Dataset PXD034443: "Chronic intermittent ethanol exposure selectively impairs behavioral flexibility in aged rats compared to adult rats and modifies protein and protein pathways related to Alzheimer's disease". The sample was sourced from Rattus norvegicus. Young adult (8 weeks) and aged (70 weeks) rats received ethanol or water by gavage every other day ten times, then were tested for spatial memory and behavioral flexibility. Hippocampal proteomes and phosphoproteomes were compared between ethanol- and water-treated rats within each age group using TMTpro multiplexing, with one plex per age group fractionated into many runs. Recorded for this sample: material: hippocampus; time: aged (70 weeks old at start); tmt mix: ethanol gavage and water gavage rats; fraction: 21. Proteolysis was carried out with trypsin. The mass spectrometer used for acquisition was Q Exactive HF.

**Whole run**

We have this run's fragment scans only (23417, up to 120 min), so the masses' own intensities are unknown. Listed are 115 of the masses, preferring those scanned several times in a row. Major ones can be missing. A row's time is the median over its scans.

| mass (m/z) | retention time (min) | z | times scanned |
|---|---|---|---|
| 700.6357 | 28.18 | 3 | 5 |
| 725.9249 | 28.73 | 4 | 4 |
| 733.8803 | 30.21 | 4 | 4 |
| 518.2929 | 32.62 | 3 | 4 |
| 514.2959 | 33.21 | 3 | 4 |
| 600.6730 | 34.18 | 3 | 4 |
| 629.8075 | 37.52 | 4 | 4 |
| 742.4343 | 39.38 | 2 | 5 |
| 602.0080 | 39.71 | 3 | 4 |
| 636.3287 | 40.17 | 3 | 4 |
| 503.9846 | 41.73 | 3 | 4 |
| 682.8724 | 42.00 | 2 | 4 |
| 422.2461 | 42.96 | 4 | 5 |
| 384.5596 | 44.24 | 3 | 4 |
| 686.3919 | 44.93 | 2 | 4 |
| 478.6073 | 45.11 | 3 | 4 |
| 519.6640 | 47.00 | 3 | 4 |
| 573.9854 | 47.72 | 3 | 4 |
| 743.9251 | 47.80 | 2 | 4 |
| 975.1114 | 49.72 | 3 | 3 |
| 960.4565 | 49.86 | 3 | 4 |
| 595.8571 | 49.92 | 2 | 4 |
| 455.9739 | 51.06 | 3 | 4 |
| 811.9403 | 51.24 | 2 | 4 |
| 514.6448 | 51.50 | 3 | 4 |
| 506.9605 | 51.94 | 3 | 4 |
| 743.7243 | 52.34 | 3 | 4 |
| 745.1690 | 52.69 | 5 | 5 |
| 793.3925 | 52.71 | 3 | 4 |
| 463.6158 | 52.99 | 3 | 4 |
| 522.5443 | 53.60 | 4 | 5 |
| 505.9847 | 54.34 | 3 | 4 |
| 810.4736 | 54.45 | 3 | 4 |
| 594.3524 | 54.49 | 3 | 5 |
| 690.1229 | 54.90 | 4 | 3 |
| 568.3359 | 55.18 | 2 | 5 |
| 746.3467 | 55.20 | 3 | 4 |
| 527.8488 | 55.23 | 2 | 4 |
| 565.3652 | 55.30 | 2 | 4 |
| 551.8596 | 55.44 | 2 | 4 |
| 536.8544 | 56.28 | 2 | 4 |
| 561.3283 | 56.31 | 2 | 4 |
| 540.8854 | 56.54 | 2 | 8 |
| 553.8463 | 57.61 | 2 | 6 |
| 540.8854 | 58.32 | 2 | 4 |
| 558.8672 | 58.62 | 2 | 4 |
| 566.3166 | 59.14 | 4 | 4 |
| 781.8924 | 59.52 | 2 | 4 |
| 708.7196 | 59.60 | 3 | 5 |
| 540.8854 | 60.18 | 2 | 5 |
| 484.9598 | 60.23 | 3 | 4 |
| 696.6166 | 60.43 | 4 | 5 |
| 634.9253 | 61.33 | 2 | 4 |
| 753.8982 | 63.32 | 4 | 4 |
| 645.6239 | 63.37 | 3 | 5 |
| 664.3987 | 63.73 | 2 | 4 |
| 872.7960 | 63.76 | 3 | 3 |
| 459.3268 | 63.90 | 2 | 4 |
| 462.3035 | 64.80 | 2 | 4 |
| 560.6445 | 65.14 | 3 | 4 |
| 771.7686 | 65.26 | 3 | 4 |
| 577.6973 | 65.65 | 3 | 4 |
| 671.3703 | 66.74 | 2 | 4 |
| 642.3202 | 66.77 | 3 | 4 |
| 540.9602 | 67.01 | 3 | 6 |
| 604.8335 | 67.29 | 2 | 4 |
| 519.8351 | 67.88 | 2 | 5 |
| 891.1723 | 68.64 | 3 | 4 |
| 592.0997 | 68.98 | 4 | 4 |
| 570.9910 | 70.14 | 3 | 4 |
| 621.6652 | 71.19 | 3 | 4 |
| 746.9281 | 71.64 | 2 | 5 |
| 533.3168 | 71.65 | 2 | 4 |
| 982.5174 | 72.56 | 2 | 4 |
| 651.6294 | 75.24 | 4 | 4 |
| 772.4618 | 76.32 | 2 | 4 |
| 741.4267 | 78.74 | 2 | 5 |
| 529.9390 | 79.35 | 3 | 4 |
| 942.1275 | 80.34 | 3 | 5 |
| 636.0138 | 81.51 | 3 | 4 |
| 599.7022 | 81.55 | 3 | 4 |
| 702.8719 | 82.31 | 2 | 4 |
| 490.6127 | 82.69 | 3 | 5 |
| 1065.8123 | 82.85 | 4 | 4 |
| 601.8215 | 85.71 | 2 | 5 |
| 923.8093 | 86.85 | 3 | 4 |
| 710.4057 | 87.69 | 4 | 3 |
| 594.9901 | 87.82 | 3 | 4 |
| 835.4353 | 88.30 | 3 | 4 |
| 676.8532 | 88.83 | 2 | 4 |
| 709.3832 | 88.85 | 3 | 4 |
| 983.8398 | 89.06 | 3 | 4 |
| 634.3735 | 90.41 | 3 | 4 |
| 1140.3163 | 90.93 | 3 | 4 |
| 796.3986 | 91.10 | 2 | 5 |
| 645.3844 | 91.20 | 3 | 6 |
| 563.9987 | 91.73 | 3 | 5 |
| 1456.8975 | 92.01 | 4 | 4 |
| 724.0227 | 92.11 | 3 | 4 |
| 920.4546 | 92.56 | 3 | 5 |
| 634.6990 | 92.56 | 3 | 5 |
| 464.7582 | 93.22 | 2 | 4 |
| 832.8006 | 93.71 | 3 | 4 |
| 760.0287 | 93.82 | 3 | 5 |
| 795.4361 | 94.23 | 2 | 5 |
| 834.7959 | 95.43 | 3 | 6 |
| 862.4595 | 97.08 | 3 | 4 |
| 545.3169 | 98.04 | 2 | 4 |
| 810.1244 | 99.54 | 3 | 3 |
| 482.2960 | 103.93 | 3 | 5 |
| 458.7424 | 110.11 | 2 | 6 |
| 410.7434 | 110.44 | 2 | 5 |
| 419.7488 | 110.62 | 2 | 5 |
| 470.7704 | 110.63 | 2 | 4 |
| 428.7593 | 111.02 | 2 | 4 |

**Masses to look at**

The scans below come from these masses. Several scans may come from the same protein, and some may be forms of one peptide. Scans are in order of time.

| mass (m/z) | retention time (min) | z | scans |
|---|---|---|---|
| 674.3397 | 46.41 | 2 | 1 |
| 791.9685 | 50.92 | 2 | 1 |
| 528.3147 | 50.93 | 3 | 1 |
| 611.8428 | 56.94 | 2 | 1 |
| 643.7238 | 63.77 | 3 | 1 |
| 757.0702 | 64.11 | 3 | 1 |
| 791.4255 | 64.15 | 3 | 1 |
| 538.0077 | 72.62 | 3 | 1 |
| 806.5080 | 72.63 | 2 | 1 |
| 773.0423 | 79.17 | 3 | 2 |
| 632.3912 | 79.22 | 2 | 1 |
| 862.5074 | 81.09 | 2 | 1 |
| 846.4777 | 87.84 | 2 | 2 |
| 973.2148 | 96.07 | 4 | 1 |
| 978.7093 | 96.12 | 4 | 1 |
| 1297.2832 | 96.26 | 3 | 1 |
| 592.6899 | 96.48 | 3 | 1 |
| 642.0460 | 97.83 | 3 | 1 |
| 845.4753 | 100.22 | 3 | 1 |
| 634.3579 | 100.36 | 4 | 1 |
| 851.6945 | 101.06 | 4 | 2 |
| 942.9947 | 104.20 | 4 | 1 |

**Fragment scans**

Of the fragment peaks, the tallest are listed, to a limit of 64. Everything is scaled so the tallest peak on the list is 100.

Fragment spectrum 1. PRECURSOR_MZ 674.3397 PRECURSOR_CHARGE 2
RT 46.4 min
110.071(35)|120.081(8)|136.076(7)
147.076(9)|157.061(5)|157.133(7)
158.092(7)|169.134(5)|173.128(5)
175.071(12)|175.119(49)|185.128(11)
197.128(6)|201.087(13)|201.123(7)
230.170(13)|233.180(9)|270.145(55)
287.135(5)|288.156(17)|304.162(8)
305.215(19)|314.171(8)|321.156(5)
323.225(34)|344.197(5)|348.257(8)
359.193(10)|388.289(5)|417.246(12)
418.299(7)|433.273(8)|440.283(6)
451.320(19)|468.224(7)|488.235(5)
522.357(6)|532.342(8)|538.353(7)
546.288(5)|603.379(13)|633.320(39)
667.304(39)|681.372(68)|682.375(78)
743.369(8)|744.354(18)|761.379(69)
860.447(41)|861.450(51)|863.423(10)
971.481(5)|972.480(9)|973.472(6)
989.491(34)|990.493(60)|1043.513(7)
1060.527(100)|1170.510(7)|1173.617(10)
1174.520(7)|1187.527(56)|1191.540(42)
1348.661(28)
Matched peaks: 175.119 y1; 681.372 y5; 667.304 b3; 863.423 b5; 158.092 y1-NH3; 321.156 y2-NH3; 468.224 y3-NH3; 120.081 Imm-F; 136.076 Imm-Y; 305.215 whole tag
Candidate: [TMTpro]-SC[Carbamidomethyl]DPVFYR
Estimated confidence: 0.90
From: Protocadherin gamma-C3 (Pcdhgc3, I6LBX8)

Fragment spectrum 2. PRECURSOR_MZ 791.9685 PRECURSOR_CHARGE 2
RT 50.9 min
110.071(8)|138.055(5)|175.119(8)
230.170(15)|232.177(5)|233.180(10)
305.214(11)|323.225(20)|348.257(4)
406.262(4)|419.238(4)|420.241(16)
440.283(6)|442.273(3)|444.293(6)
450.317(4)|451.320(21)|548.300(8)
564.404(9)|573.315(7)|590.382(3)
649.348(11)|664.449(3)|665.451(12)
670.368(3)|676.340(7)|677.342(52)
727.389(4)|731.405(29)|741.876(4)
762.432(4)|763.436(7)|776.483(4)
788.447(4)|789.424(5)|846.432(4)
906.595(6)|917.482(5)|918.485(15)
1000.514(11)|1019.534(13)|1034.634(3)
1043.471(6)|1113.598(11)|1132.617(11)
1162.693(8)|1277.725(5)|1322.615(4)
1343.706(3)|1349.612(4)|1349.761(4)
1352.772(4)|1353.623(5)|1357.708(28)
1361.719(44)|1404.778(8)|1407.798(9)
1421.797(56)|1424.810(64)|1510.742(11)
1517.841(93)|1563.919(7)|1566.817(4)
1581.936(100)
Matched peaks: 451.320 y1; 564.404 y2; 665.451 y3; 906.595 y5; 420.241 b1; 548.300 b2; 677.342 b3; 918.485 b5; 1019.534 b6; 1132.617 b7; 776.483 y4-NH3; 649.348 a3; 305.214 whole tag
Candidate: [TMTpro]-DQEIQTLK[TMTpro]
Estimated confidence: 0.99
From: Homer protein homolog 3 (Homer3, Q9Z2X5)

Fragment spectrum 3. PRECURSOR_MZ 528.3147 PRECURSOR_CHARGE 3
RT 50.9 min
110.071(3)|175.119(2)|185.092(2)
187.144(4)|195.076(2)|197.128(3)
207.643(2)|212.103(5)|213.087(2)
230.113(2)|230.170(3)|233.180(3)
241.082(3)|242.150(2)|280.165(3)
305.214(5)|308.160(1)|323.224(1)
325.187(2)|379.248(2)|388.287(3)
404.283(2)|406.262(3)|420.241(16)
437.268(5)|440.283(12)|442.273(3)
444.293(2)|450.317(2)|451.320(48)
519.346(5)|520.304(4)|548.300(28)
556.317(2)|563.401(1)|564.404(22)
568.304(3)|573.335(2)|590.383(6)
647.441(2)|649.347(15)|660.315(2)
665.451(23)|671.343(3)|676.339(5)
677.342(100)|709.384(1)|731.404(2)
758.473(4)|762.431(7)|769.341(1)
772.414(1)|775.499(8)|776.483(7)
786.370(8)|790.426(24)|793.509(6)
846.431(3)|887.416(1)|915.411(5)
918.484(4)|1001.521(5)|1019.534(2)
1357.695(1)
The same neutral mass as scan 2, in a different charge state and at about the same time. Shared peaks include that scan's b1, b2, b3, b5, b6, y1, y2 and y3.
Matched peaks: 451.320 y1; 564.404 y2; 665.451 y3; 793.509 y4; 420.241 b1; 548.300 b2; 677.342 b3; 790.426 b4; 918.484 b5; 1019.534 b6; 647.441 y3-H2O; 775.499 y4-H2O; 776.483 y4-NH3; 660.315 b3-NH3; 772.414 b4-H2O; 1001.521 b6-H2O; 520.304 a2; 649.347 a3; 762.431 a4; 212.103 internal QT-H2O; 230.113 internal QT; 242.150 internal IQ; 305.214 whole tag
Candidate: [TMTpro]-DQEIQTLK[TMTpro]
Estimated confidence: 0.99
From: Homer protein homolog 3 (Homer3, Q9Z2X5)

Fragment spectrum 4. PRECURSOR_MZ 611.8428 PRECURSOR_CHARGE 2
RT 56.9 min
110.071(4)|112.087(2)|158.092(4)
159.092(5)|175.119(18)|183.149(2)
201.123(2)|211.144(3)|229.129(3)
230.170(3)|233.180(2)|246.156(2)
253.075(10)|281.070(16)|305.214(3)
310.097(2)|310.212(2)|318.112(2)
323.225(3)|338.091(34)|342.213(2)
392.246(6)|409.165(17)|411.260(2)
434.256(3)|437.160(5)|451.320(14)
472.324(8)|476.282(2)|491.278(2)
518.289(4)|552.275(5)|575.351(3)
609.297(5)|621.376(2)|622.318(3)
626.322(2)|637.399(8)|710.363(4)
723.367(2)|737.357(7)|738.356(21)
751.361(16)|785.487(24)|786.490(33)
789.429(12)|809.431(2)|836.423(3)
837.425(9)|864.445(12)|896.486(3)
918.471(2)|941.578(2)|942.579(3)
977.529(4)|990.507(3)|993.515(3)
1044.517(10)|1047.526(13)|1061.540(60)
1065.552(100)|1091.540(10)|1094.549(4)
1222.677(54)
Matched peaks: 175.119 y1; 246.156 y2; 472.324 y4; 789.429 y7; 434.256 b1; 491.278 b2; 622.318 b3; 751.361 b4; 864.445 b5; 977.529 b6; 158.092 y1-NH3; 229.129 y2-NH3; 342.213 y3-NH3; 723.367 a4; 1222.677 precursor; 112.087 Imm-R-NH3; 305.214 whole tag
Candidate: [TMTpro]-EGMELLAR
Estimated confidence: 0.90
From: Rab3 GTPase-activating protein non-catalytic subunit (Rab3gap2, Q5U1Z0)

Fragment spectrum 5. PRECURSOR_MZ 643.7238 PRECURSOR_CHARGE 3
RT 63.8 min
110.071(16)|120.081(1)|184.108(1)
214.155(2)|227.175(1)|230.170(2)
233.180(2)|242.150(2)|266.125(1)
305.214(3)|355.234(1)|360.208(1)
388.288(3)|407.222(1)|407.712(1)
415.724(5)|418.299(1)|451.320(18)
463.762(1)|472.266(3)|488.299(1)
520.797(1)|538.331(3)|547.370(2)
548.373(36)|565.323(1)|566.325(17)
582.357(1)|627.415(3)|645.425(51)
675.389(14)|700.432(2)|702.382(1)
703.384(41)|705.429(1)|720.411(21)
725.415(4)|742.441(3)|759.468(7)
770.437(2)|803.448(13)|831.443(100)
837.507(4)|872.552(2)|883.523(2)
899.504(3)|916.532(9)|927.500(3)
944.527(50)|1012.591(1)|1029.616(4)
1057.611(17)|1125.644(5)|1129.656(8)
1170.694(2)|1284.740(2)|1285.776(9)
Matched peaks: 451.320 y1; 548.373 y2; 645.425 y3; 759.468 y4; 872.552 y5; 566.325 b2; 703.384 b3; 831.443 b4; 944.527 b5; 1057.611 b6; 1170.694 b7; 1284.740 b8; 627.415 y3-H2O; 742.441 y4-NH3; 407.222 b4-H2O^2; 407.712 b4-NH3^2; 927.500 b5-NH3; 463.762 b5-H2O^2; 520.797 b6-NH3^2; 538.331 a2; 675.389 a3; 803.448 a4; 916.532 a5; 1029.616 a6; 214.155 internal QL-CO; 227.175 internal LL; 242.150 internal QL; 266.125 internal HQ; 355.234 internal QLL; 110.071 Imm-H; 120.081 Imm-F; 305.214 whole tag
Candidate: [TMTpro]-NFHQLLLNPPK[TMTpro]
Estimated confidence: 0.99
From: Protein phosphatase 6, regulatory subunit 2 (Ppp6r2, A0A0G2JV49)

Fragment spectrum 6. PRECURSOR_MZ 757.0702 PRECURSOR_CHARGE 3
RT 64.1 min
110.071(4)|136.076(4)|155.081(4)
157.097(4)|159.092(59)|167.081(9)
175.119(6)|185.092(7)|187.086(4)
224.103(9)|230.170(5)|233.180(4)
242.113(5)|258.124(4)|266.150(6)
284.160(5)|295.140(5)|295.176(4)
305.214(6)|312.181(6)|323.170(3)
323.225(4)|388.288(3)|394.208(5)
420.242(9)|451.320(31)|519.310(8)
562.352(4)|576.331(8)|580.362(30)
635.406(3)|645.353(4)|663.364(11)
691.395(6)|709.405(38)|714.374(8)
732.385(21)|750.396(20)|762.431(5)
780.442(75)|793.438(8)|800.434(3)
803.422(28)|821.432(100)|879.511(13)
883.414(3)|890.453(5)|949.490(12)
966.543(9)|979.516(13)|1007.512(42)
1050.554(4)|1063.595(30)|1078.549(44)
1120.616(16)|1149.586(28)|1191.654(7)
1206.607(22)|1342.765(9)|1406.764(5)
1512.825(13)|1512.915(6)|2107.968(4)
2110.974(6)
Matched peaks: 451.320 y1; 580.362 y2; 709.405 y3; 780.442 y4; 879.511 y5; 966.543 y6; 1063.595 y7; 1120.616 y8; 1191.654 y9; 420.242 b1; 519.310 b2; 576.331 b3; 663.364 b4; 750.396 b5; 821.432 b6; 1007.512 b7; 1078.549 b8; 1149.586 b9; 1206.607 b10; 562.352 y2-H2O; 691.395 y3-H2O; 762.431 y4-H2O; 645.353 b4-H2O; 732.385 b5-H2O; 803.422 b6-H2O; 793.438 a6; 979.516 a7; 1050.554 a8; 155.081 internal GP; 157.097 internal VG; 167.081 internal PS-H2O; 185.092 internal PS; 224.103 internal GPS-H2O; 242.113 internal GPS; 258.124 internal AW; 266.150 internal PSV-H2O; 284.160 internal PSV; 159.092 Imm-W; 305.214 whole tag
Candidate: [TMTpro]-DVGSSAWAAGPSVAEEK[TMTpro]
Estimated confidence: 0.99
From: Protein phosphatase 6, regulatory subunit 2 (Ppp6r2, A0A0G2JV49)

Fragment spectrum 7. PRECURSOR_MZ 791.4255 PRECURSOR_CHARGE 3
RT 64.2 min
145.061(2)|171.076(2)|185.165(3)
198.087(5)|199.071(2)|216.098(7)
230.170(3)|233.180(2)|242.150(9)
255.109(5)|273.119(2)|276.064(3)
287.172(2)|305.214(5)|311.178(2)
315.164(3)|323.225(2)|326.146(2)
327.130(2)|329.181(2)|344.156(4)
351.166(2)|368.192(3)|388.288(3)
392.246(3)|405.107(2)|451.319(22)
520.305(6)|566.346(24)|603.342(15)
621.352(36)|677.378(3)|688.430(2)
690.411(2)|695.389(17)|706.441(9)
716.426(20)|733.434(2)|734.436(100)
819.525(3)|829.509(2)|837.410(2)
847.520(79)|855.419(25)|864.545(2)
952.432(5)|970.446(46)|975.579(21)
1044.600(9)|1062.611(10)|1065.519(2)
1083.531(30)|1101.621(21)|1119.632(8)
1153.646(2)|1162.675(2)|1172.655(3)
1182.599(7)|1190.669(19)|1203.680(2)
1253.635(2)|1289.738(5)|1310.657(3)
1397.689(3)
Matched peaks: 451.319 y1; 566.346 y2; 695.389 y3; 855.419 y4; 970.446 y5; 1083.531 y6; 1182.599 y7; 1253.635 y8; 1310.657 y9; 1397.689 y10; 392.246 b1; 520.305 b2; 621.352 b3; 734.436 b4; 847.520 b5; 975.579 b6; 1062.611 b7; 1119.632 b8; 1190.669 b9; 1289.738 b10; 677.378 y3-H2O; 837.410 y4-H2O; 952.432 y5-H2O; 1065.519 y6-H2O; 603.342 b3-H2O; 716.426 b4-H2O; 829.509 b5-H2O; 1044.600 b7-H2O; 1101.621 b8-H2O; 1172.655 b9-H2O; 706.441 a4; 819.525 a5; 1162.675 a9; 145.061 internal SG; 198.087 internal QS-H2O; 216.098 internal QS; 242.150 internal IQ; 255.109 internal QSG-H2O; 273.119 internal QSG; 276.064 internal DC[Carbamidomethyl]; 315.164 internal SGAV; 329.181 internal IQS; 344.156 internal QSGA; 405.107 internal DC[Carbamidomethyl]E; 305.214 whole tag
Candidate: [TMTpro]-SQTIIQSGAVIDC[Carbamidomethyl]EDK[TMTpro]
Estimated confidence: 0.99
From: Ankyrin repeat domain 28 (Ankrd28, A0A8I6APS9)

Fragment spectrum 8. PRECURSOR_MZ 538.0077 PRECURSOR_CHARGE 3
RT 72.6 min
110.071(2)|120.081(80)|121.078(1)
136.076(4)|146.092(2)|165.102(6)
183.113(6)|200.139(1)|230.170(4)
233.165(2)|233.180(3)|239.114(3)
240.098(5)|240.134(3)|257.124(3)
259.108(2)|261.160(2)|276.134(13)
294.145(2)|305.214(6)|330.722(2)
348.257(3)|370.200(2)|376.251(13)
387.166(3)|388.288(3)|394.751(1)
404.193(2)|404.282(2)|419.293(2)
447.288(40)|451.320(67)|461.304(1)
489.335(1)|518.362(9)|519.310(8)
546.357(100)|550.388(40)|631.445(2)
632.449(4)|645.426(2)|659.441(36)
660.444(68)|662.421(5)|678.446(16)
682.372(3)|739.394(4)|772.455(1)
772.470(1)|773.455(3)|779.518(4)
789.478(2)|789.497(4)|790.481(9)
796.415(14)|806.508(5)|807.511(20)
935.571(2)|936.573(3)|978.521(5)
Matched peaks: 451.320 y1; 550.388 y2; 678.446 y3; 376.251 b1; 447.288 b2; 546.357 b3; 659.441 b4; 806.508 b5; 789.478 y4-NH3; 348.257 a1; 419.293 a2; 518.362 a3; 631.445 a4; 233.165 internal LF-CO; 257.124 internal QQ; 261.160 internal LF; 276.134 internal FQ; 404.193 internal FQQ; 120.081 Imm-F; 305.214 whole tag
Candidate: [TMTpro]-AAVLFQQVK[TMTpro]
Estimated confidence: 0.99
From: WD repeat-containing protein 7 (Wdr7, Q9ERH3)

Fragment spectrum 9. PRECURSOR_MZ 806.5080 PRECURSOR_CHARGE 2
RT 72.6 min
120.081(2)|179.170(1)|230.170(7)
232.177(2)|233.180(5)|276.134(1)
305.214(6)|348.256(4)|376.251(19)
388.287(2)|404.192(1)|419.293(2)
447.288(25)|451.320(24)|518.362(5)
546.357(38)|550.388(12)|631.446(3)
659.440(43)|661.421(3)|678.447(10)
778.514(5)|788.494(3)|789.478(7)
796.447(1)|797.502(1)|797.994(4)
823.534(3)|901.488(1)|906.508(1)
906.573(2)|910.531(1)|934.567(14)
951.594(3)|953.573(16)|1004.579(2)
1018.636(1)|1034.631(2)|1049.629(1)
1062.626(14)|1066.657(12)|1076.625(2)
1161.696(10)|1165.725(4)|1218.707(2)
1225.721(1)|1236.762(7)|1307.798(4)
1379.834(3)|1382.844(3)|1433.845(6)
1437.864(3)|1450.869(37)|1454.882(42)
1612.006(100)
The same neutral mass as scan 8, in a different charge state and at about the same time. Shared peaks include scan 8's b1, b2, b3, b4, y1, y2 and y3.
Matched peaks: 451.320 y1; 550.388 y2; 678.447 y3; 953.573 y5; 1066.657 y6; 1165.725 y7; 1236.762 y8; 376.251 b1; 447.288 b2; 546.357 b3; 659.440 b4; 934.567 b6; 1062.626 b7; 1161.696 b8; 661.421 y3-NH3; 789.478 y4-NH3; 1049.629 y6-NH3; 788.494 b5-H2O; 348.256 a1; 419.293 a2; 518.362 a3; 631.446 a4; 906.573 a6; 1034.631 a7; 797.502 precursor-H2O^2; 797.994 precursor-NH3^2; 1612.006 precursor; 276.134 internal FQ; 404.192 internal FQQ; 120.081 Imm-F; 305.214 whole tag
Candidate: [TMTpro]-AAVLFQQVK[TMTpro]
Estimated confidence: 0.99
From: WD repeat-containing protein 7 (Wdr7, Q9ERH3)

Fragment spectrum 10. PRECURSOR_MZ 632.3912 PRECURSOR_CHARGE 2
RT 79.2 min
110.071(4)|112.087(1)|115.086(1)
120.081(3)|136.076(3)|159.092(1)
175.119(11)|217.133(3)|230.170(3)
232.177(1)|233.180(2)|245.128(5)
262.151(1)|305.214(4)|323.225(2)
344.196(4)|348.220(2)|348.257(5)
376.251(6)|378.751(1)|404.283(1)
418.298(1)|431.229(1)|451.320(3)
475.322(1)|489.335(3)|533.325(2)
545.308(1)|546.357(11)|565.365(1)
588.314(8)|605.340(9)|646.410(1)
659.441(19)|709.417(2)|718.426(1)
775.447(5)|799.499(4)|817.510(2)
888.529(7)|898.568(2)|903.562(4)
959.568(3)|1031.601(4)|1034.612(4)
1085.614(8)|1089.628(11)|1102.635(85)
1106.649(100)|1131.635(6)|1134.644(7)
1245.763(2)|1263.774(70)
Matched peaks: 175.119 y1; 262.151 y2; 605.340 y5; 718.426 y6; 775.447 y7; 888.529 y8; 376.251 b1; 489.335 b2; 546.357 b3; 659.441 b4; 903.562 b6; 344.196 y3-NH3; 588.314 y5-NH3; 348.257 a1; 1263.774 precursor; 431.229 internal PFVS; 112.087 Imm-R-NH3; 120.081 Imm-F; 305.214 whole tag
Candidate: [TMTpro]-ALGIPFVSR
Estimated confidence: 0.99
From: 1-aminocyclopropane-1-carboxylate synthase-like (Accs, F1LXH1)

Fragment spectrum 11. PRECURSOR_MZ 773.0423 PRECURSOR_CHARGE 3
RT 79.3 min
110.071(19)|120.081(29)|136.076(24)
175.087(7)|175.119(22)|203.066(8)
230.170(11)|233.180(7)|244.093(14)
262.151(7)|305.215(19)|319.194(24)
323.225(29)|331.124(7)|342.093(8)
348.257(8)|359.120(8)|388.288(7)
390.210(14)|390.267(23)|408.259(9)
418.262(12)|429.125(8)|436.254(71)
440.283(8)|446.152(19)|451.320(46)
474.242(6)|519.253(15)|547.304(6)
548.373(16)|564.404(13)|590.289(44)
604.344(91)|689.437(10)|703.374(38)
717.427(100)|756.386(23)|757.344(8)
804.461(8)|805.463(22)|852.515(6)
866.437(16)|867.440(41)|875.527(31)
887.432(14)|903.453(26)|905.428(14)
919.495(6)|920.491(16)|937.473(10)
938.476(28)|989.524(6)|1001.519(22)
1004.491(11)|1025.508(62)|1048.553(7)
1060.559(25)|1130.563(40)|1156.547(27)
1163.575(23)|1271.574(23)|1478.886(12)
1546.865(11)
Matched peaks: 175.119 y1; 262.151 y2; 390.210 y3; 519.253 y4; 590.289 y5; 703.374 y6; 866.437 y7; 937.473 y8; 436.254 b1; 604.344 b3; 717.427 b4; 804.461 b5; 919.495 b6; 408.259 a1; 689.437 a4; 331.124 internal SDQ; 359.120 internal DQD; 446.152 internal SDQD; 136.076 Imm-Y; 305.215 whole tag
Candidate: [TMTpro]-MPAISDQDMSAYLAEQSR
Estimated confidence: 0.99
From: Plexin-A1 (Plxna1, A0A8I6AGW9)

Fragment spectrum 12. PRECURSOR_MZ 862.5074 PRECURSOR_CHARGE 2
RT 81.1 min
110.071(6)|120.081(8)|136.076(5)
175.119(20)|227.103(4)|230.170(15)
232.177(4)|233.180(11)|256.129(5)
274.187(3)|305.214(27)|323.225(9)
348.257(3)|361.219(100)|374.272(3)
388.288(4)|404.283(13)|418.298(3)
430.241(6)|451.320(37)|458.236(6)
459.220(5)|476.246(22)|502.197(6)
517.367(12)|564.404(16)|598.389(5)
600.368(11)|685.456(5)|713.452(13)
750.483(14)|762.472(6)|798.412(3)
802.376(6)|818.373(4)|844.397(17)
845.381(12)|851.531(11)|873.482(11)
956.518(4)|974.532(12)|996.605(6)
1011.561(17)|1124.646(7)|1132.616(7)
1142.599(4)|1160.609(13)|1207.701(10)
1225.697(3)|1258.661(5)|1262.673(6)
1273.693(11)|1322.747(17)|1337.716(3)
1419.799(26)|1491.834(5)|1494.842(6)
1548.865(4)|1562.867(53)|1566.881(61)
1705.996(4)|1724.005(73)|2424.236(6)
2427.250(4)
Matched peaks: 451.320 y1; 564.404 y2; 750.483 y3; 851.531 y4; 1011.561 y5; 1124.646 y6; 1225.697 y7; 1322.747 y8; 600.368 b3; 713.452 b4; 873.482 b5; 974.532 b6; 1160.609 b7; 1273.693 b8; 956.518 b6-H2O; 1142.599 b7-H2O; 374.272 a1; 685.456 a4; 1132.616 a7; 1724.005 precursor; 305.214 whole tag
Candidate: [TMTpro]-PPTLC[Carbamidomethyl]TWLK[TMTpro]
Estimated confidence: 0.99
From: Rab3 GTPase-activating protein non-catalytic subunit (Rab3gap2, Q5U1Z0)

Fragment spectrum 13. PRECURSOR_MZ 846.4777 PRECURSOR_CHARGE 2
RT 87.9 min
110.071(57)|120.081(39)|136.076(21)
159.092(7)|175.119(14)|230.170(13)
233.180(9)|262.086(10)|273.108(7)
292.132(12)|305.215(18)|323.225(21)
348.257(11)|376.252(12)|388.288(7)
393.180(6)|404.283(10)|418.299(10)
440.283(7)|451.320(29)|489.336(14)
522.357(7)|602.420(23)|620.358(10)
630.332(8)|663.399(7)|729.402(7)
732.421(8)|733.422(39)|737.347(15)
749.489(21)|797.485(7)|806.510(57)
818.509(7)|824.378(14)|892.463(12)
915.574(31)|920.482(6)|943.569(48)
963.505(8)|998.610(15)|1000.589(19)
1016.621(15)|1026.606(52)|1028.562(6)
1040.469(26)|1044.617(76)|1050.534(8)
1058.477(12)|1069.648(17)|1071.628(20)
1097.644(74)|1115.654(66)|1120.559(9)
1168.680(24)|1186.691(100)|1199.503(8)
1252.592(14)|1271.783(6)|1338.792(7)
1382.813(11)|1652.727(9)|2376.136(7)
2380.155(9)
Matched peaks: 292.132 y2; 393.180 y3; 376.252 b1; 489.336 b2; 602.420 b3; 749.489 b4; 806.510 b5; 943.569 b6; 1044.617 b7; 1115.654 b8; 1186.691 b9; 630.332 y6-H2O; 1026.606 b7-H2O; 1097.644 b8-H2O; 1168.680 b9-H2O; 1382.813 b11-H2O; 348.257 a1; 915.574 a6; 1016.621 a7; 262.086 internal TC[Carbamidomethyl]; 110.071 Imm-H; 120.081 Imm-F; 305.215 whole tag
Candidate: [TMTpro]-ALLFGHTAAITC[Carbamidomethyl]L
Estimated confidence: 0.99
From: WD repeat-containing protein 7 (Wdr7, Q9ERH3)

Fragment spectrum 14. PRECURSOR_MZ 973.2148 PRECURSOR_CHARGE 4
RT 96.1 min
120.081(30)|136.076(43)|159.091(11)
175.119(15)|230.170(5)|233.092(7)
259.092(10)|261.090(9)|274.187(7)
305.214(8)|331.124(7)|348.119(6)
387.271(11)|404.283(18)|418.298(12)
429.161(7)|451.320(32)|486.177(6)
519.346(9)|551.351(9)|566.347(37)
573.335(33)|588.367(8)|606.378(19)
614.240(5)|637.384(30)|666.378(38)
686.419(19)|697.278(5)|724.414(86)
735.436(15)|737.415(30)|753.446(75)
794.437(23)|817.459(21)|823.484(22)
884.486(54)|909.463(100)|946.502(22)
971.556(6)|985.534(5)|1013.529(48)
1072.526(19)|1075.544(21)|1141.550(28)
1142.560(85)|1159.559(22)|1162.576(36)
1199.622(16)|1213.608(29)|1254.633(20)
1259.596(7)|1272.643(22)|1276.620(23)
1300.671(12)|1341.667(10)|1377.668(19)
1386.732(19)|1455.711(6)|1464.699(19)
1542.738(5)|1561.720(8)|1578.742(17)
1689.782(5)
Matched peaks: 451.320 y1; 566.347 y2; 637.384 y3; 724.414 y4; 823.484 y5; 1199.622 y9; 1300.671 y10; 404.283 b1; 551.351 b2; 666.378 b3; 737.415 b4; 794.437 b5; 909.463 b6; 1072.526 b7; 1159.559 b8; 1272.643 b9; 1141.550 b8-H2O; 1254.633 b9-H2O; 331.124 internal TGGD; 429.161 internal PSED; 614.240 internal PSEDGQ; 120.081 Imm-F; 136.076 Imm-Y; 159.091 Imm-W; 305.214 whole tag
Candidate: [TMTpro]-VFDAGDYSLLC[Carbamidomethyl]SGPSEDGQTWTGGDFVSADK[TMTpro]
Estimated confidence: 0.99
From: WD repeat-containing protein 7 (Wdr7, Q9ERH3)

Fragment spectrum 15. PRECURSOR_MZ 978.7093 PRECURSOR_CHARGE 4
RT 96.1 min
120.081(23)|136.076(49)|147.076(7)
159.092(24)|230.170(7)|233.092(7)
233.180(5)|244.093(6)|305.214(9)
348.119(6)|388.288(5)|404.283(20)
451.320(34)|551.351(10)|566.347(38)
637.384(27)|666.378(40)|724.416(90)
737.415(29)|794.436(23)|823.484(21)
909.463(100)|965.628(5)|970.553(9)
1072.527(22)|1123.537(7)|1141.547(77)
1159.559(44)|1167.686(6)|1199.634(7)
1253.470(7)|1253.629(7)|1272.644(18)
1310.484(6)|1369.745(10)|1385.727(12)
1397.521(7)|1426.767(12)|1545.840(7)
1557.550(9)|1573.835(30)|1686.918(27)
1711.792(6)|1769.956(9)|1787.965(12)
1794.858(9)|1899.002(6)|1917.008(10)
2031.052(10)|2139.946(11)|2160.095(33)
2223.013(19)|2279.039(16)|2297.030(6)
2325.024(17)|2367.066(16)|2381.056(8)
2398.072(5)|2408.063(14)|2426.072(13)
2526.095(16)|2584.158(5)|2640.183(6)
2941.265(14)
Compared with scan 14, the neutral mass is about 21.98 Da heavier. Shared peaks include scan 14's b7, b8, b9, y1, y2, y3, y4 and y5.
Matched peaks: 451.320 y1; 566.347 y2; 637.384 y3; 724.416 y4; 823.484 y5; 970.553 y6; 2223.013 y18; 2367.066 y20; 2640.183 y22; 404.283 b1; 551.351 b2; 666.378 b3; 737.415 b4; 794.436 b5; 909.463 b6; 1072.527 b7; 1159.559 b8; 1272.644 b9; 1385.727 b10; 2139.946 b17; 2325.024 b19; 2426.072 b20; 1141.547 b8-H2O; 2408.063 b20-H2O; 2297.030 a19; 2398.072 a20; 244.093 internal DAG; 120.081 Imm-F; 136.076 Imm-Y; 159.092 Imm-W; 305.214 whole tag
Candidate: [TMTpro]-VFDAGDYSLLC[Carbamidomethyl]SGPSEDGQTWTGGDFVSADK[TMTpro] with a sodium ion in place of a proton (+21.982 Da) (unlocalised)
Estimated confidence: 0.90
From: WD repeat-containing protein 7 (Wdr7, Q9ERH3)

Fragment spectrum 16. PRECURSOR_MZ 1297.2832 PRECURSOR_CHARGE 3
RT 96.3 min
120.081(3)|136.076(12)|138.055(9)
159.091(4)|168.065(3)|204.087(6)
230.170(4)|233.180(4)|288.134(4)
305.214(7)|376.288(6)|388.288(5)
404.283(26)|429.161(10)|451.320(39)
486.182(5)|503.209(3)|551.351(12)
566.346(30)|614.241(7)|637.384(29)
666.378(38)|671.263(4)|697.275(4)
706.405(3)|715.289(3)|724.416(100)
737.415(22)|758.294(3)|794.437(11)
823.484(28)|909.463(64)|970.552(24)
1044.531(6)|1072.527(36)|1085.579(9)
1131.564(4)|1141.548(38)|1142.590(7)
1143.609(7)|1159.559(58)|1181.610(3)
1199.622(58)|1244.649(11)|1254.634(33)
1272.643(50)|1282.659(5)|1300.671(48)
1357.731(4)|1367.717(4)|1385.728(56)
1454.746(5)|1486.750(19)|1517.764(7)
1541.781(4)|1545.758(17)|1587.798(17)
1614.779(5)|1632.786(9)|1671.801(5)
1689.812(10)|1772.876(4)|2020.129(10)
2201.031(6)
Same neutral mass as scan 14, in a different charge state and at about the same time. Recurring here: scan 14's b9, y1, y2, y3, y4, y5, y9 and y10.
Matched peaks: 451.320 y1; 566.346 y2; 637.384 y3; 724.416 y4; 823.484 y5; 970.552 y6; 1085.579 y7; 1199.622 y9; 1300.671 y10; 1486.750 y11; 1587.798 y12; 1772.876 y14; 2201.031 y18; 404.283 b1; 551.351 b2; 666.378 b3; 737.415 b4; 794.437 b5; 909.463 b6; 1072.527 b7; 1159.559 b8; 1272.643 b9; 1385.728 b10; 1545.758 b11; 1632.786 b12; 1689.812 b13; 706.405 y4-H2O; 1181.610 y9-H2O; 1282.659 y10-H2O; 1141.548 b8-H2O; 1254.634 b9-H2O; 1367.717 b10-H2O; 1614.779 b12-H2O; 1671.801 b13-H2O; 376.288 a1; 1044.531 a7; 1131.564 a8; 1244.649 a9; 1357.731 a10; 1517.764 a11; 288.134 internal TW; 429.161 internal PSED; 486.182 internal PSEDG; 614.241 internal PSEDGQ; 120.081 Imm-F; 136.076 Imm-Y; 159.091 Imm-W; 305.214 whole tag
Candidate: [TMTpro]-VFDAGDYSLLC[Carbamidomethyl]SGPSEDGQTWTGGDFVSADK[TMTpro]
Estimated confidence: 0.99
From: WD repeat-containing protein 7 (Wdr7, Q9ERH3)

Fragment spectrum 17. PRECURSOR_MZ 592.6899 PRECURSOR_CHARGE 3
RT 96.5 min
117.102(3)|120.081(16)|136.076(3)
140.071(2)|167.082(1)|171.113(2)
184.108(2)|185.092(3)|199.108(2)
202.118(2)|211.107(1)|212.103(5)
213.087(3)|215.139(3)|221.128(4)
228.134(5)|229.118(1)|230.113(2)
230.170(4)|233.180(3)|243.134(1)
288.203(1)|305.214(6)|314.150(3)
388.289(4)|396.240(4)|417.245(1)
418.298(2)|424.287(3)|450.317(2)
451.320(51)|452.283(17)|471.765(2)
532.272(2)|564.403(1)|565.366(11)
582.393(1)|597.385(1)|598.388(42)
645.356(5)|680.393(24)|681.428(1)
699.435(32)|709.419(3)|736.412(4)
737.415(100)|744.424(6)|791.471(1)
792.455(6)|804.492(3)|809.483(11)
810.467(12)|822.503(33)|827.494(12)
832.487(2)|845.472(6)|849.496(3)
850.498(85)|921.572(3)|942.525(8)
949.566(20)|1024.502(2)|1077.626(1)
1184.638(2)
Matched peaks: 451.320 y1; 598.388 y2; 699.435 y3; 827.494 y4; 452.283 b1; 565.366 b2; 680.393 b3; 737.415 b4; 850.498 b5; 949.566 b6; 1077.626 b7; 681.428 y3-H2O; 809.483 y4-H2O; 810.467 y4-NH3; 832.487 b5-H2O; 424.287 a1; 709.419 a4; 822.503 a5; 921.572 a6; 171.113 internal GL; 202.118 internal QT-CO; 212.103 internal QT-H2O; 228.134 internal VQ; 229.118 internal LD; 230.113 internal QT; 120.081 Imm-F; 305.214 whole tag
Candidate: [TMTpro]-FLDGLVQTFK[TMTpro]
Estimated confidence: 0.99
From: protein-tyrosine-phosphatase (Ptpn3, A0ABK0L0K4)

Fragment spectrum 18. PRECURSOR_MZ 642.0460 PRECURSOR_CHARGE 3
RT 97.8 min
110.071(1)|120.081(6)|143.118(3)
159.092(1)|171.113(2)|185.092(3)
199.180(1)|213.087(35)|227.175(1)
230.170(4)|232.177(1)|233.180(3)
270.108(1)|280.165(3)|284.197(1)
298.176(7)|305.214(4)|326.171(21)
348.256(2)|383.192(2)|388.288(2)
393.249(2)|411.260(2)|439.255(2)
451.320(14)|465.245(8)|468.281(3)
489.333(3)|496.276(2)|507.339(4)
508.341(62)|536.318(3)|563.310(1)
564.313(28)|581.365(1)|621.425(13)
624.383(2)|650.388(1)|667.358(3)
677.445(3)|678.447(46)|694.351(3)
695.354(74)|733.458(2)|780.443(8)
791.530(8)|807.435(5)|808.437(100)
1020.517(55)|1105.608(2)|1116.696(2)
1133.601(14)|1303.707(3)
Matched peaks: 451.320 y1; 508.341 y2; 621.425 y3; 678.447 y4; 791.530 y5; 1116.696 y8; 465.245 b1; 564.313 b2; 695.354 b3; 808.437 b4; 1020.517 b6; 1133.601 b7; 1303.707 b9; 536.318 a2; 667.358 a3; 780.443 a4; 1105.608 a7; 143.118 internal LG-CO; 171.113 internal LG; 185.092 internal PD-CO; 199.180 internal LL-CO; 213.087 internal PD; 227.175 internal LL; 284.197 internal LLG; 326.171 internal LPD; 439.255 internal LPDL; 496.276 internal PDLLG; 305.214 whole tag
Candidate: [TMTpro]-C[Carbamidomethyl]VMLPDLLGLGK[TMTpro]
Estimated confidence: 0.99
From: WD repeat-containing protein 7 (Wdr7, Q9ERH3)

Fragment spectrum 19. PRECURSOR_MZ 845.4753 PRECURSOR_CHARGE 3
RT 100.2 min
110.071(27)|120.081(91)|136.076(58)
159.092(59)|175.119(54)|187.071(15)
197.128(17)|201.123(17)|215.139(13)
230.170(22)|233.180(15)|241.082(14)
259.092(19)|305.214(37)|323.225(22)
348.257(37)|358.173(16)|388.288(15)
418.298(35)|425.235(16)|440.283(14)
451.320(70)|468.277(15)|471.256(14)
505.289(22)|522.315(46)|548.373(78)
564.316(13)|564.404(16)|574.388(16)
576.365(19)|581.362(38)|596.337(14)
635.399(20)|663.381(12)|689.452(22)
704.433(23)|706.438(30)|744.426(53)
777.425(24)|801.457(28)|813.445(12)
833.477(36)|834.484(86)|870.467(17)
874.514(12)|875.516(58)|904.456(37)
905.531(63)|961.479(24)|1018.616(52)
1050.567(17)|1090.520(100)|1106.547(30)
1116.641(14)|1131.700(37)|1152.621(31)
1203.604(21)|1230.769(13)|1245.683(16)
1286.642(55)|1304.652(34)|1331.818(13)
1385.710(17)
Matched peaks: 175.119 y1; 522.315 y4; 635.399 y5; 706.438 y6; 905.531 y8; 1018.616 y9; 1131.700 y10; 1230.769 y11; 1331.818 y12; 468.277 b1; 581.362 b2; 744.426 b3; 904.456 b4; 961.479 b5; 1090.520 b6; 1203.604 b7; 1304.652 b8; 505.289 y4-NH3; 1286.642 b8-H2O; 1385.710 b9-H2O; 440.283 a1; 187.071 internal GE; 197.128 internal LT-H2O; 201.123 internal TV; 215.139 internal LT; 110.071 Imm-H; 136.076 Imm-Y; 305.214 whole tag
Candidate: [TMTpro]-YLYC[Carbamidomethyl]GELTVLLAQAIPLHR
Estimated confidence: 0.99
From: BTB/POZ domain-containing protein 17 (Btbd17, A6HKJ0)

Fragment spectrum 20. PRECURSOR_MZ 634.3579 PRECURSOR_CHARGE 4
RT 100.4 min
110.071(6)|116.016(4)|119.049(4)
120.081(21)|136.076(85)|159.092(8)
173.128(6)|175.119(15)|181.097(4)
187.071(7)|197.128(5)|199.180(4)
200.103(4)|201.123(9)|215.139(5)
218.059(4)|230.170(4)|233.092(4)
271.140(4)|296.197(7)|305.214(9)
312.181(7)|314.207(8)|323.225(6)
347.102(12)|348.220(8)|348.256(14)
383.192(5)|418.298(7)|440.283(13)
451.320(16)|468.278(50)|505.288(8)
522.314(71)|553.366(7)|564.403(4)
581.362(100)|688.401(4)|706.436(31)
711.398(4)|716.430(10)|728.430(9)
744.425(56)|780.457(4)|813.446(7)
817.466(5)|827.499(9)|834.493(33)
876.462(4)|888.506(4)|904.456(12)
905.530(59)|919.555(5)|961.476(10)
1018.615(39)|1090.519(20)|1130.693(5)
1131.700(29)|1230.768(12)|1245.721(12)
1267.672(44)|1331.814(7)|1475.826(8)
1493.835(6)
The same neutral mass as scan 19, in a different charge state and at about the same time. Shared peaks include that scan's y1, y4, y6, y8, y9, y10, y11 and y12.
Matched peaks: 175.119 y1; 312.181 y2; 522.314 y4; 706.436 y6; 834.493 y7; 905.530 y8; 1018.615 y9; 1131.700 y10; 1230.768 y11; 1331.814 y12; 468.278 b1; 581.362 b2; 744.425 b3; 904.456 b4; 961.476 b5; 1090.519 b6; 505.288 y4-NH3; 817.466 y7-NH3; 888.506 y8-NH3; 440.283 a1; 553.366 a2; 716.430 a3; 876.462 a4; 173.128 internal TV-CO; 187.071 internal GE; 197.128 internal LT-H2O; 200.103 internal AQ; 201.123 internal TV; 215.139 internal LT; 218.059 internal C[Carbamidomethyl]G; 271.140 internal AQA; 296.197 internal LTV-H2O; 314.207 internal LTV; 347.102 internal C[Carbamidomethyl]GE; 110.071 Imm-H; 136.076 Imm-Y; 305.214 whole tag
Candidate: [TMTpro]-YLYC[Carbamidomethyl]GELTVLLAQAIPLHR
Estimated confidence: 0.99
From: BTB/POZ domain-containing protein 17 (Btbd17, A6HKJ0)

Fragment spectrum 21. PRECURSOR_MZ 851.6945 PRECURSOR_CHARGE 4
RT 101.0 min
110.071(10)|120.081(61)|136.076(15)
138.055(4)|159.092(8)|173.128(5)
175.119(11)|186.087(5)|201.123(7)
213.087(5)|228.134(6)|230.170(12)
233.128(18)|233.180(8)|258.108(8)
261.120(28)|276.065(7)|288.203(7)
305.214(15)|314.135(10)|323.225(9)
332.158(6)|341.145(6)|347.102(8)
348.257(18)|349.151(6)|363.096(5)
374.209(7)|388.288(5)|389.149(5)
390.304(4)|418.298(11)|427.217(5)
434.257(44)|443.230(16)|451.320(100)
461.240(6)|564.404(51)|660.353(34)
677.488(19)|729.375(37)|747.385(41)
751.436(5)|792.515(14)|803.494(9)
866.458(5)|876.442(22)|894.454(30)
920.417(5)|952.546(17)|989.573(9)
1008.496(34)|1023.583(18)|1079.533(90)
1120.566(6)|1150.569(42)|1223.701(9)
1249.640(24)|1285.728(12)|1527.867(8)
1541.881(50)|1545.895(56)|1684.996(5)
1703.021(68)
Matched peaks: 451.320 y1; 564.404 y2; 677.488 y3; 792.515 y4; 952.546 y5; 1023.583 y6; 1223.701 y8; 434.257 b1; 660.353 b3; 747.385 b4; 894.454 b5; 1008.496 b6; 1079.533 b7; 1150.569 b8; 1249.640 b9; 729.375 b4-H2O; 876.442 b5-H2O; 866.458 a5; 173.128 internal IS-CO; 186.087 internal NA; 201.123 internal IS; 228.134 internal VQ; 258.108 internal QE; 276.065 internal C[Carbamidomethyl]D; 314.135 internal PES; 332.158 internal APY; 347.102 internal AC[Carbamidomethyl]D; 349.151 internal SFN; 374.209 internal PYI; 389.149 internal C[Carbamidomethyl]DL; 461.240 internal PYIS; 120.081 Imm-F; 136.076 Imm-Y; 305.214 whole tag
Candidate: [TMTpro]-EPESFNAAVQETEAPYISIAC[Carbamidomethyl]DLIK[TMTpro]
Estimated confidence: 0.99
From: Reticulon-4 (Rtn4, Q9JK11)

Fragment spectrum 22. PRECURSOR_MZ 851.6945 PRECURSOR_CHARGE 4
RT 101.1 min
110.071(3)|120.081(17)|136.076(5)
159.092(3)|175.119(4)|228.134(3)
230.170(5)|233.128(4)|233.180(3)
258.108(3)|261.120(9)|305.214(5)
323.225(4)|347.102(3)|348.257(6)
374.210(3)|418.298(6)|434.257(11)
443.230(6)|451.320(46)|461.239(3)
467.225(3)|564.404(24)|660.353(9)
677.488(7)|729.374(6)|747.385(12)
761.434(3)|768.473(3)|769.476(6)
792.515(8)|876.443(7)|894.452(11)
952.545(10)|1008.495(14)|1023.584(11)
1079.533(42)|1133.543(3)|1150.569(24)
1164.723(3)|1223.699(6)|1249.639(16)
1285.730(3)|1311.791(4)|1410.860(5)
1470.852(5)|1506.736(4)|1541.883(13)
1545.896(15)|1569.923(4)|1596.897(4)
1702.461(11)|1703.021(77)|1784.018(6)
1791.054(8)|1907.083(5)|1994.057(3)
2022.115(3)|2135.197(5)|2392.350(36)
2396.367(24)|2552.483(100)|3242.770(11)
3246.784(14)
The same precursor as scan 21 and at about the same time. The peaks in common include scan 21's b9, y1, y2, y3, y4, y5, y6 and y8.
Matched peaks: 451.320 y1; 564.404 y2; 677.488 y3; 792.515 y4; 952.545 y5; 1023.584 y6; 1223.699 y8; 1596.897 y11; 434.257 b1; 660.353 b3; 747.385 b4; 894.452 b5; 1008.495 b6; 1079.533 b7; 1150.569 b8; 1249.639 b9; 1506.736 b11; 729.374 b4-H2O; 876.443 b5-H2O; 1133.543 b8-NH3; 228.134 internal VQ; 258.108 internal QE; 347.102 internal AC[Carbamidomethyl]D; 374.210 internal PYI; 461.239 internal PYIS; 120.081 Imm-F; 136.076 Imm-Y; 305.214 whole tag
Candidate: [TMTpro]-EPESFNAAVQETEAPYISIAC[Carbamidomethyl]DLIK[TMTpro]
Estimated confidence: 0.99
From: Reticulon-4 (Rtn4, Q9JK11)

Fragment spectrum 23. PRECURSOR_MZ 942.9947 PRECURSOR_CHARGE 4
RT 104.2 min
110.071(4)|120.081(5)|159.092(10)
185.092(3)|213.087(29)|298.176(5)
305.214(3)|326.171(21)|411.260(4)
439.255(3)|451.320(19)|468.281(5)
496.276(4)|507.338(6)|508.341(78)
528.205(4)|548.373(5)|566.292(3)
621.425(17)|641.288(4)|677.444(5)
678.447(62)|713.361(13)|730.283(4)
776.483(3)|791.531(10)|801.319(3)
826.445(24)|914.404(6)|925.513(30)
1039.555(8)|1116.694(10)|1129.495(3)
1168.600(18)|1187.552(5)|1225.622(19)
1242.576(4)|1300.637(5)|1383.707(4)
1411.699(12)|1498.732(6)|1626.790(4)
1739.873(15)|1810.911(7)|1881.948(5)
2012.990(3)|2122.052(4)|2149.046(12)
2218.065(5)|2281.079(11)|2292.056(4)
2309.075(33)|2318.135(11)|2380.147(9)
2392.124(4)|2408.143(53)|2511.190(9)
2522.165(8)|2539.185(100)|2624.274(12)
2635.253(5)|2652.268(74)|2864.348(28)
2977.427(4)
Against scan 18, the neutral mass is about 1844.83 Da heavier. Recurring here: that scan's y1, y2, y3, y4, y5 and y8.
Matched peaks: 451.320 y1; 508.341 y2; 621.425 y3; 678.447 y4; 791.531 y5; 1116.694 y8; 566.292 b2; 713.361 b3; 826.445 b4; 925.513 b5; 1039.555 b6; 1168.600 b7; 1225.622 b8; 1411.699 b9; 1498.732 b10; 1626.790 b11; 1739.873 b12; 1810.911 b13; 1881.948 b14; 2012.990 b15; 2292.056 b17-H2O; 2392.124 b18-NH3; 2522.165 b19-H2O; 2635.253 b20-H2O; 1383.707 a9; 185.092 internal PD-CO; 213.087 internal PD; 326.171 internal LPD; 439.255 internal LPDL; 496.276 internal PDLLG; 528.205 internal MHC[Carbamidomethyl]V; 110.071 Imm-H; 120.081 Imm-F; 159.092 Imm-W; 305.214 whole tag
Candidate: [TMTpro]-TC[Carbamidomethyl]FLVNEGWSQLAAMHC[Carbamidomethyl]VMLPDLLGLGK[TMTpro]
Estimated confidence: 0.99
From: WD repeat-containing protein 7 (Wdr7, Q9ERH3)

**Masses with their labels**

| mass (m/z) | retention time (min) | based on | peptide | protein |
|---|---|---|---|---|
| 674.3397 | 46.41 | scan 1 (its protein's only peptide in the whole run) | [TMTpro]-SC[Carbamidomethyl]DPVFYR | Pcdhgc3 (rests on one peptide) |
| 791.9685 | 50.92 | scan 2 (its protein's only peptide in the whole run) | [TMTpro]-DQEIQTLK[TMTpro] | Homer3 (rests on one peptide) |
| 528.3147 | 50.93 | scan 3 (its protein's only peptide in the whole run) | [TMTpro]-DQEIQTLK[TMTpro] | Homer3 (rests on one peptide) |
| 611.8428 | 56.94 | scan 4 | [TMTpro]-EGMELLAR | Rab3gap2 |
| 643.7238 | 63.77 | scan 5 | [TMTpro]-NFHQLLLNPPK[TMTpro] | Ppp6r2 |
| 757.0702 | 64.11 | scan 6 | [TMTpro]-DVGSSAWAAGPSVAEEK[TMTpro] | Ppp6r2 |
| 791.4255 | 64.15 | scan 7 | [TMTpro]-SQTIIQSGAVIDC[Carbamidomethyl]EDK[TMTpro] | Ankrd28 |
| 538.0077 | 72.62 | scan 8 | [TMTpro]-AAVLFQQVK[TMTpro] | Wdr7 |
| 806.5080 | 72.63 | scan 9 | [TMTpro]-AAVLFQQVK[TMTpro] | Wdr7 |
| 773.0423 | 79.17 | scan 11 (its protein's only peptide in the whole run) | [TMTpro]-MPAISDQDMSAYLAEQSR | Plxna1 (rests on one peptide) |
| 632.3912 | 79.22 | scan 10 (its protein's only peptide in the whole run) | [TMTpro]-ALGIPFVSR | Accs (rests on one peptide) |
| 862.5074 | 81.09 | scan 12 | [TMTpro]-PPTLC[Carbamidomethyl]TWLK[TMTpro] | Rab3gap2 |
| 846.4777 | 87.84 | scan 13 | [TMTpro]-ALLFGHTAAITC[Carbamidomethyl]L | Wdr7 |
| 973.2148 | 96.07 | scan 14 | [TMTpro]-VFDAGDYSLLC[Carbamidomethyl]SGPSEDGQTWTGGDFVSADK[TMTpro] | Wdr7 |
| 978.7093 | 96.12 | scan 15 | [TMTpro]-VFDAGDYSLLC[Carbamidomethyl]SGPSEDGQTWTGGDFVSADK[TMTpro] plus a sodium ion in place of a proton (+21.982 Da), site not determined | Wdr7 |
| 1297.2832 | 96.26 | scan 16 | [TMTpro]-VFDAGDYSLLC[Carbamidomethyl]SGPSEDGQTWTGGDFVSADK[TMTpro] | Wdr7 |
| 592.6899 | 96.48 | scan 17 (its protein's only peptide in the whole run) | [TMTpro]-FLDGLVQTFK[TMTpro] | Ptpn3 (rests on one peptide) |
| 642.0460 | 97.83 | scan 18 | [TMTpro]-C[Carbamidomethyl]VMLPDLLGLGK[TMTpro] | Wdr7 |
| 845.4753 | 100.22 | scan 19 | [TMTpro]-YLYC[Carbamidomethyl]GELTVLLAQAIPLHR | Btbd17 |
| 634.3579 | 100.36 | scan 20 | [TMTpro]-YLYC[Carbamidomethyl]GELTVLLAQAIPLHR | Btbd17 |
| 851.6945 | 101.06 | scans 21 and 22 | [TMTpro]-EPESFNAAVQETEAPYISIAC[Carbamidomethyl]DLIK[TMTpro] | Rtn4 |
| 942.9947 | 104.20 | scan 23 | [TMTpro]-TC[Carbamidomethyl]FLVNEGWSQLAAMHC[Carbamidomethyl]VMLPDLLGLGK[TMTpro] | Wdr7 |

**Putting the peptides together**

- Scans 4 and 12: 2 peptides of Rab3 GTPase-activating protein non-catalytic subunit (Rab3gap2, Q5U1Z0). These scans cover residues 1318-1325 and 1327-1335 of its 1386 residues.
- Scans 5 and 6: 2 peptides of Protein phosphatase 6, regulatory subunit 2 (Ppp6r2, A0A0G2JV49). These scans cover residues 314-324 and 734-750 of its 949 residues.
- Scans 8, 9, 13, 14, 15, 16, 18 and 23: 5 peptides of WD repeat-containing protein 7 (Wdr7, Q9ERH3). These scans cover residues 58-70, 240-270, 739-747 and 974-1001 of its 1488 residues.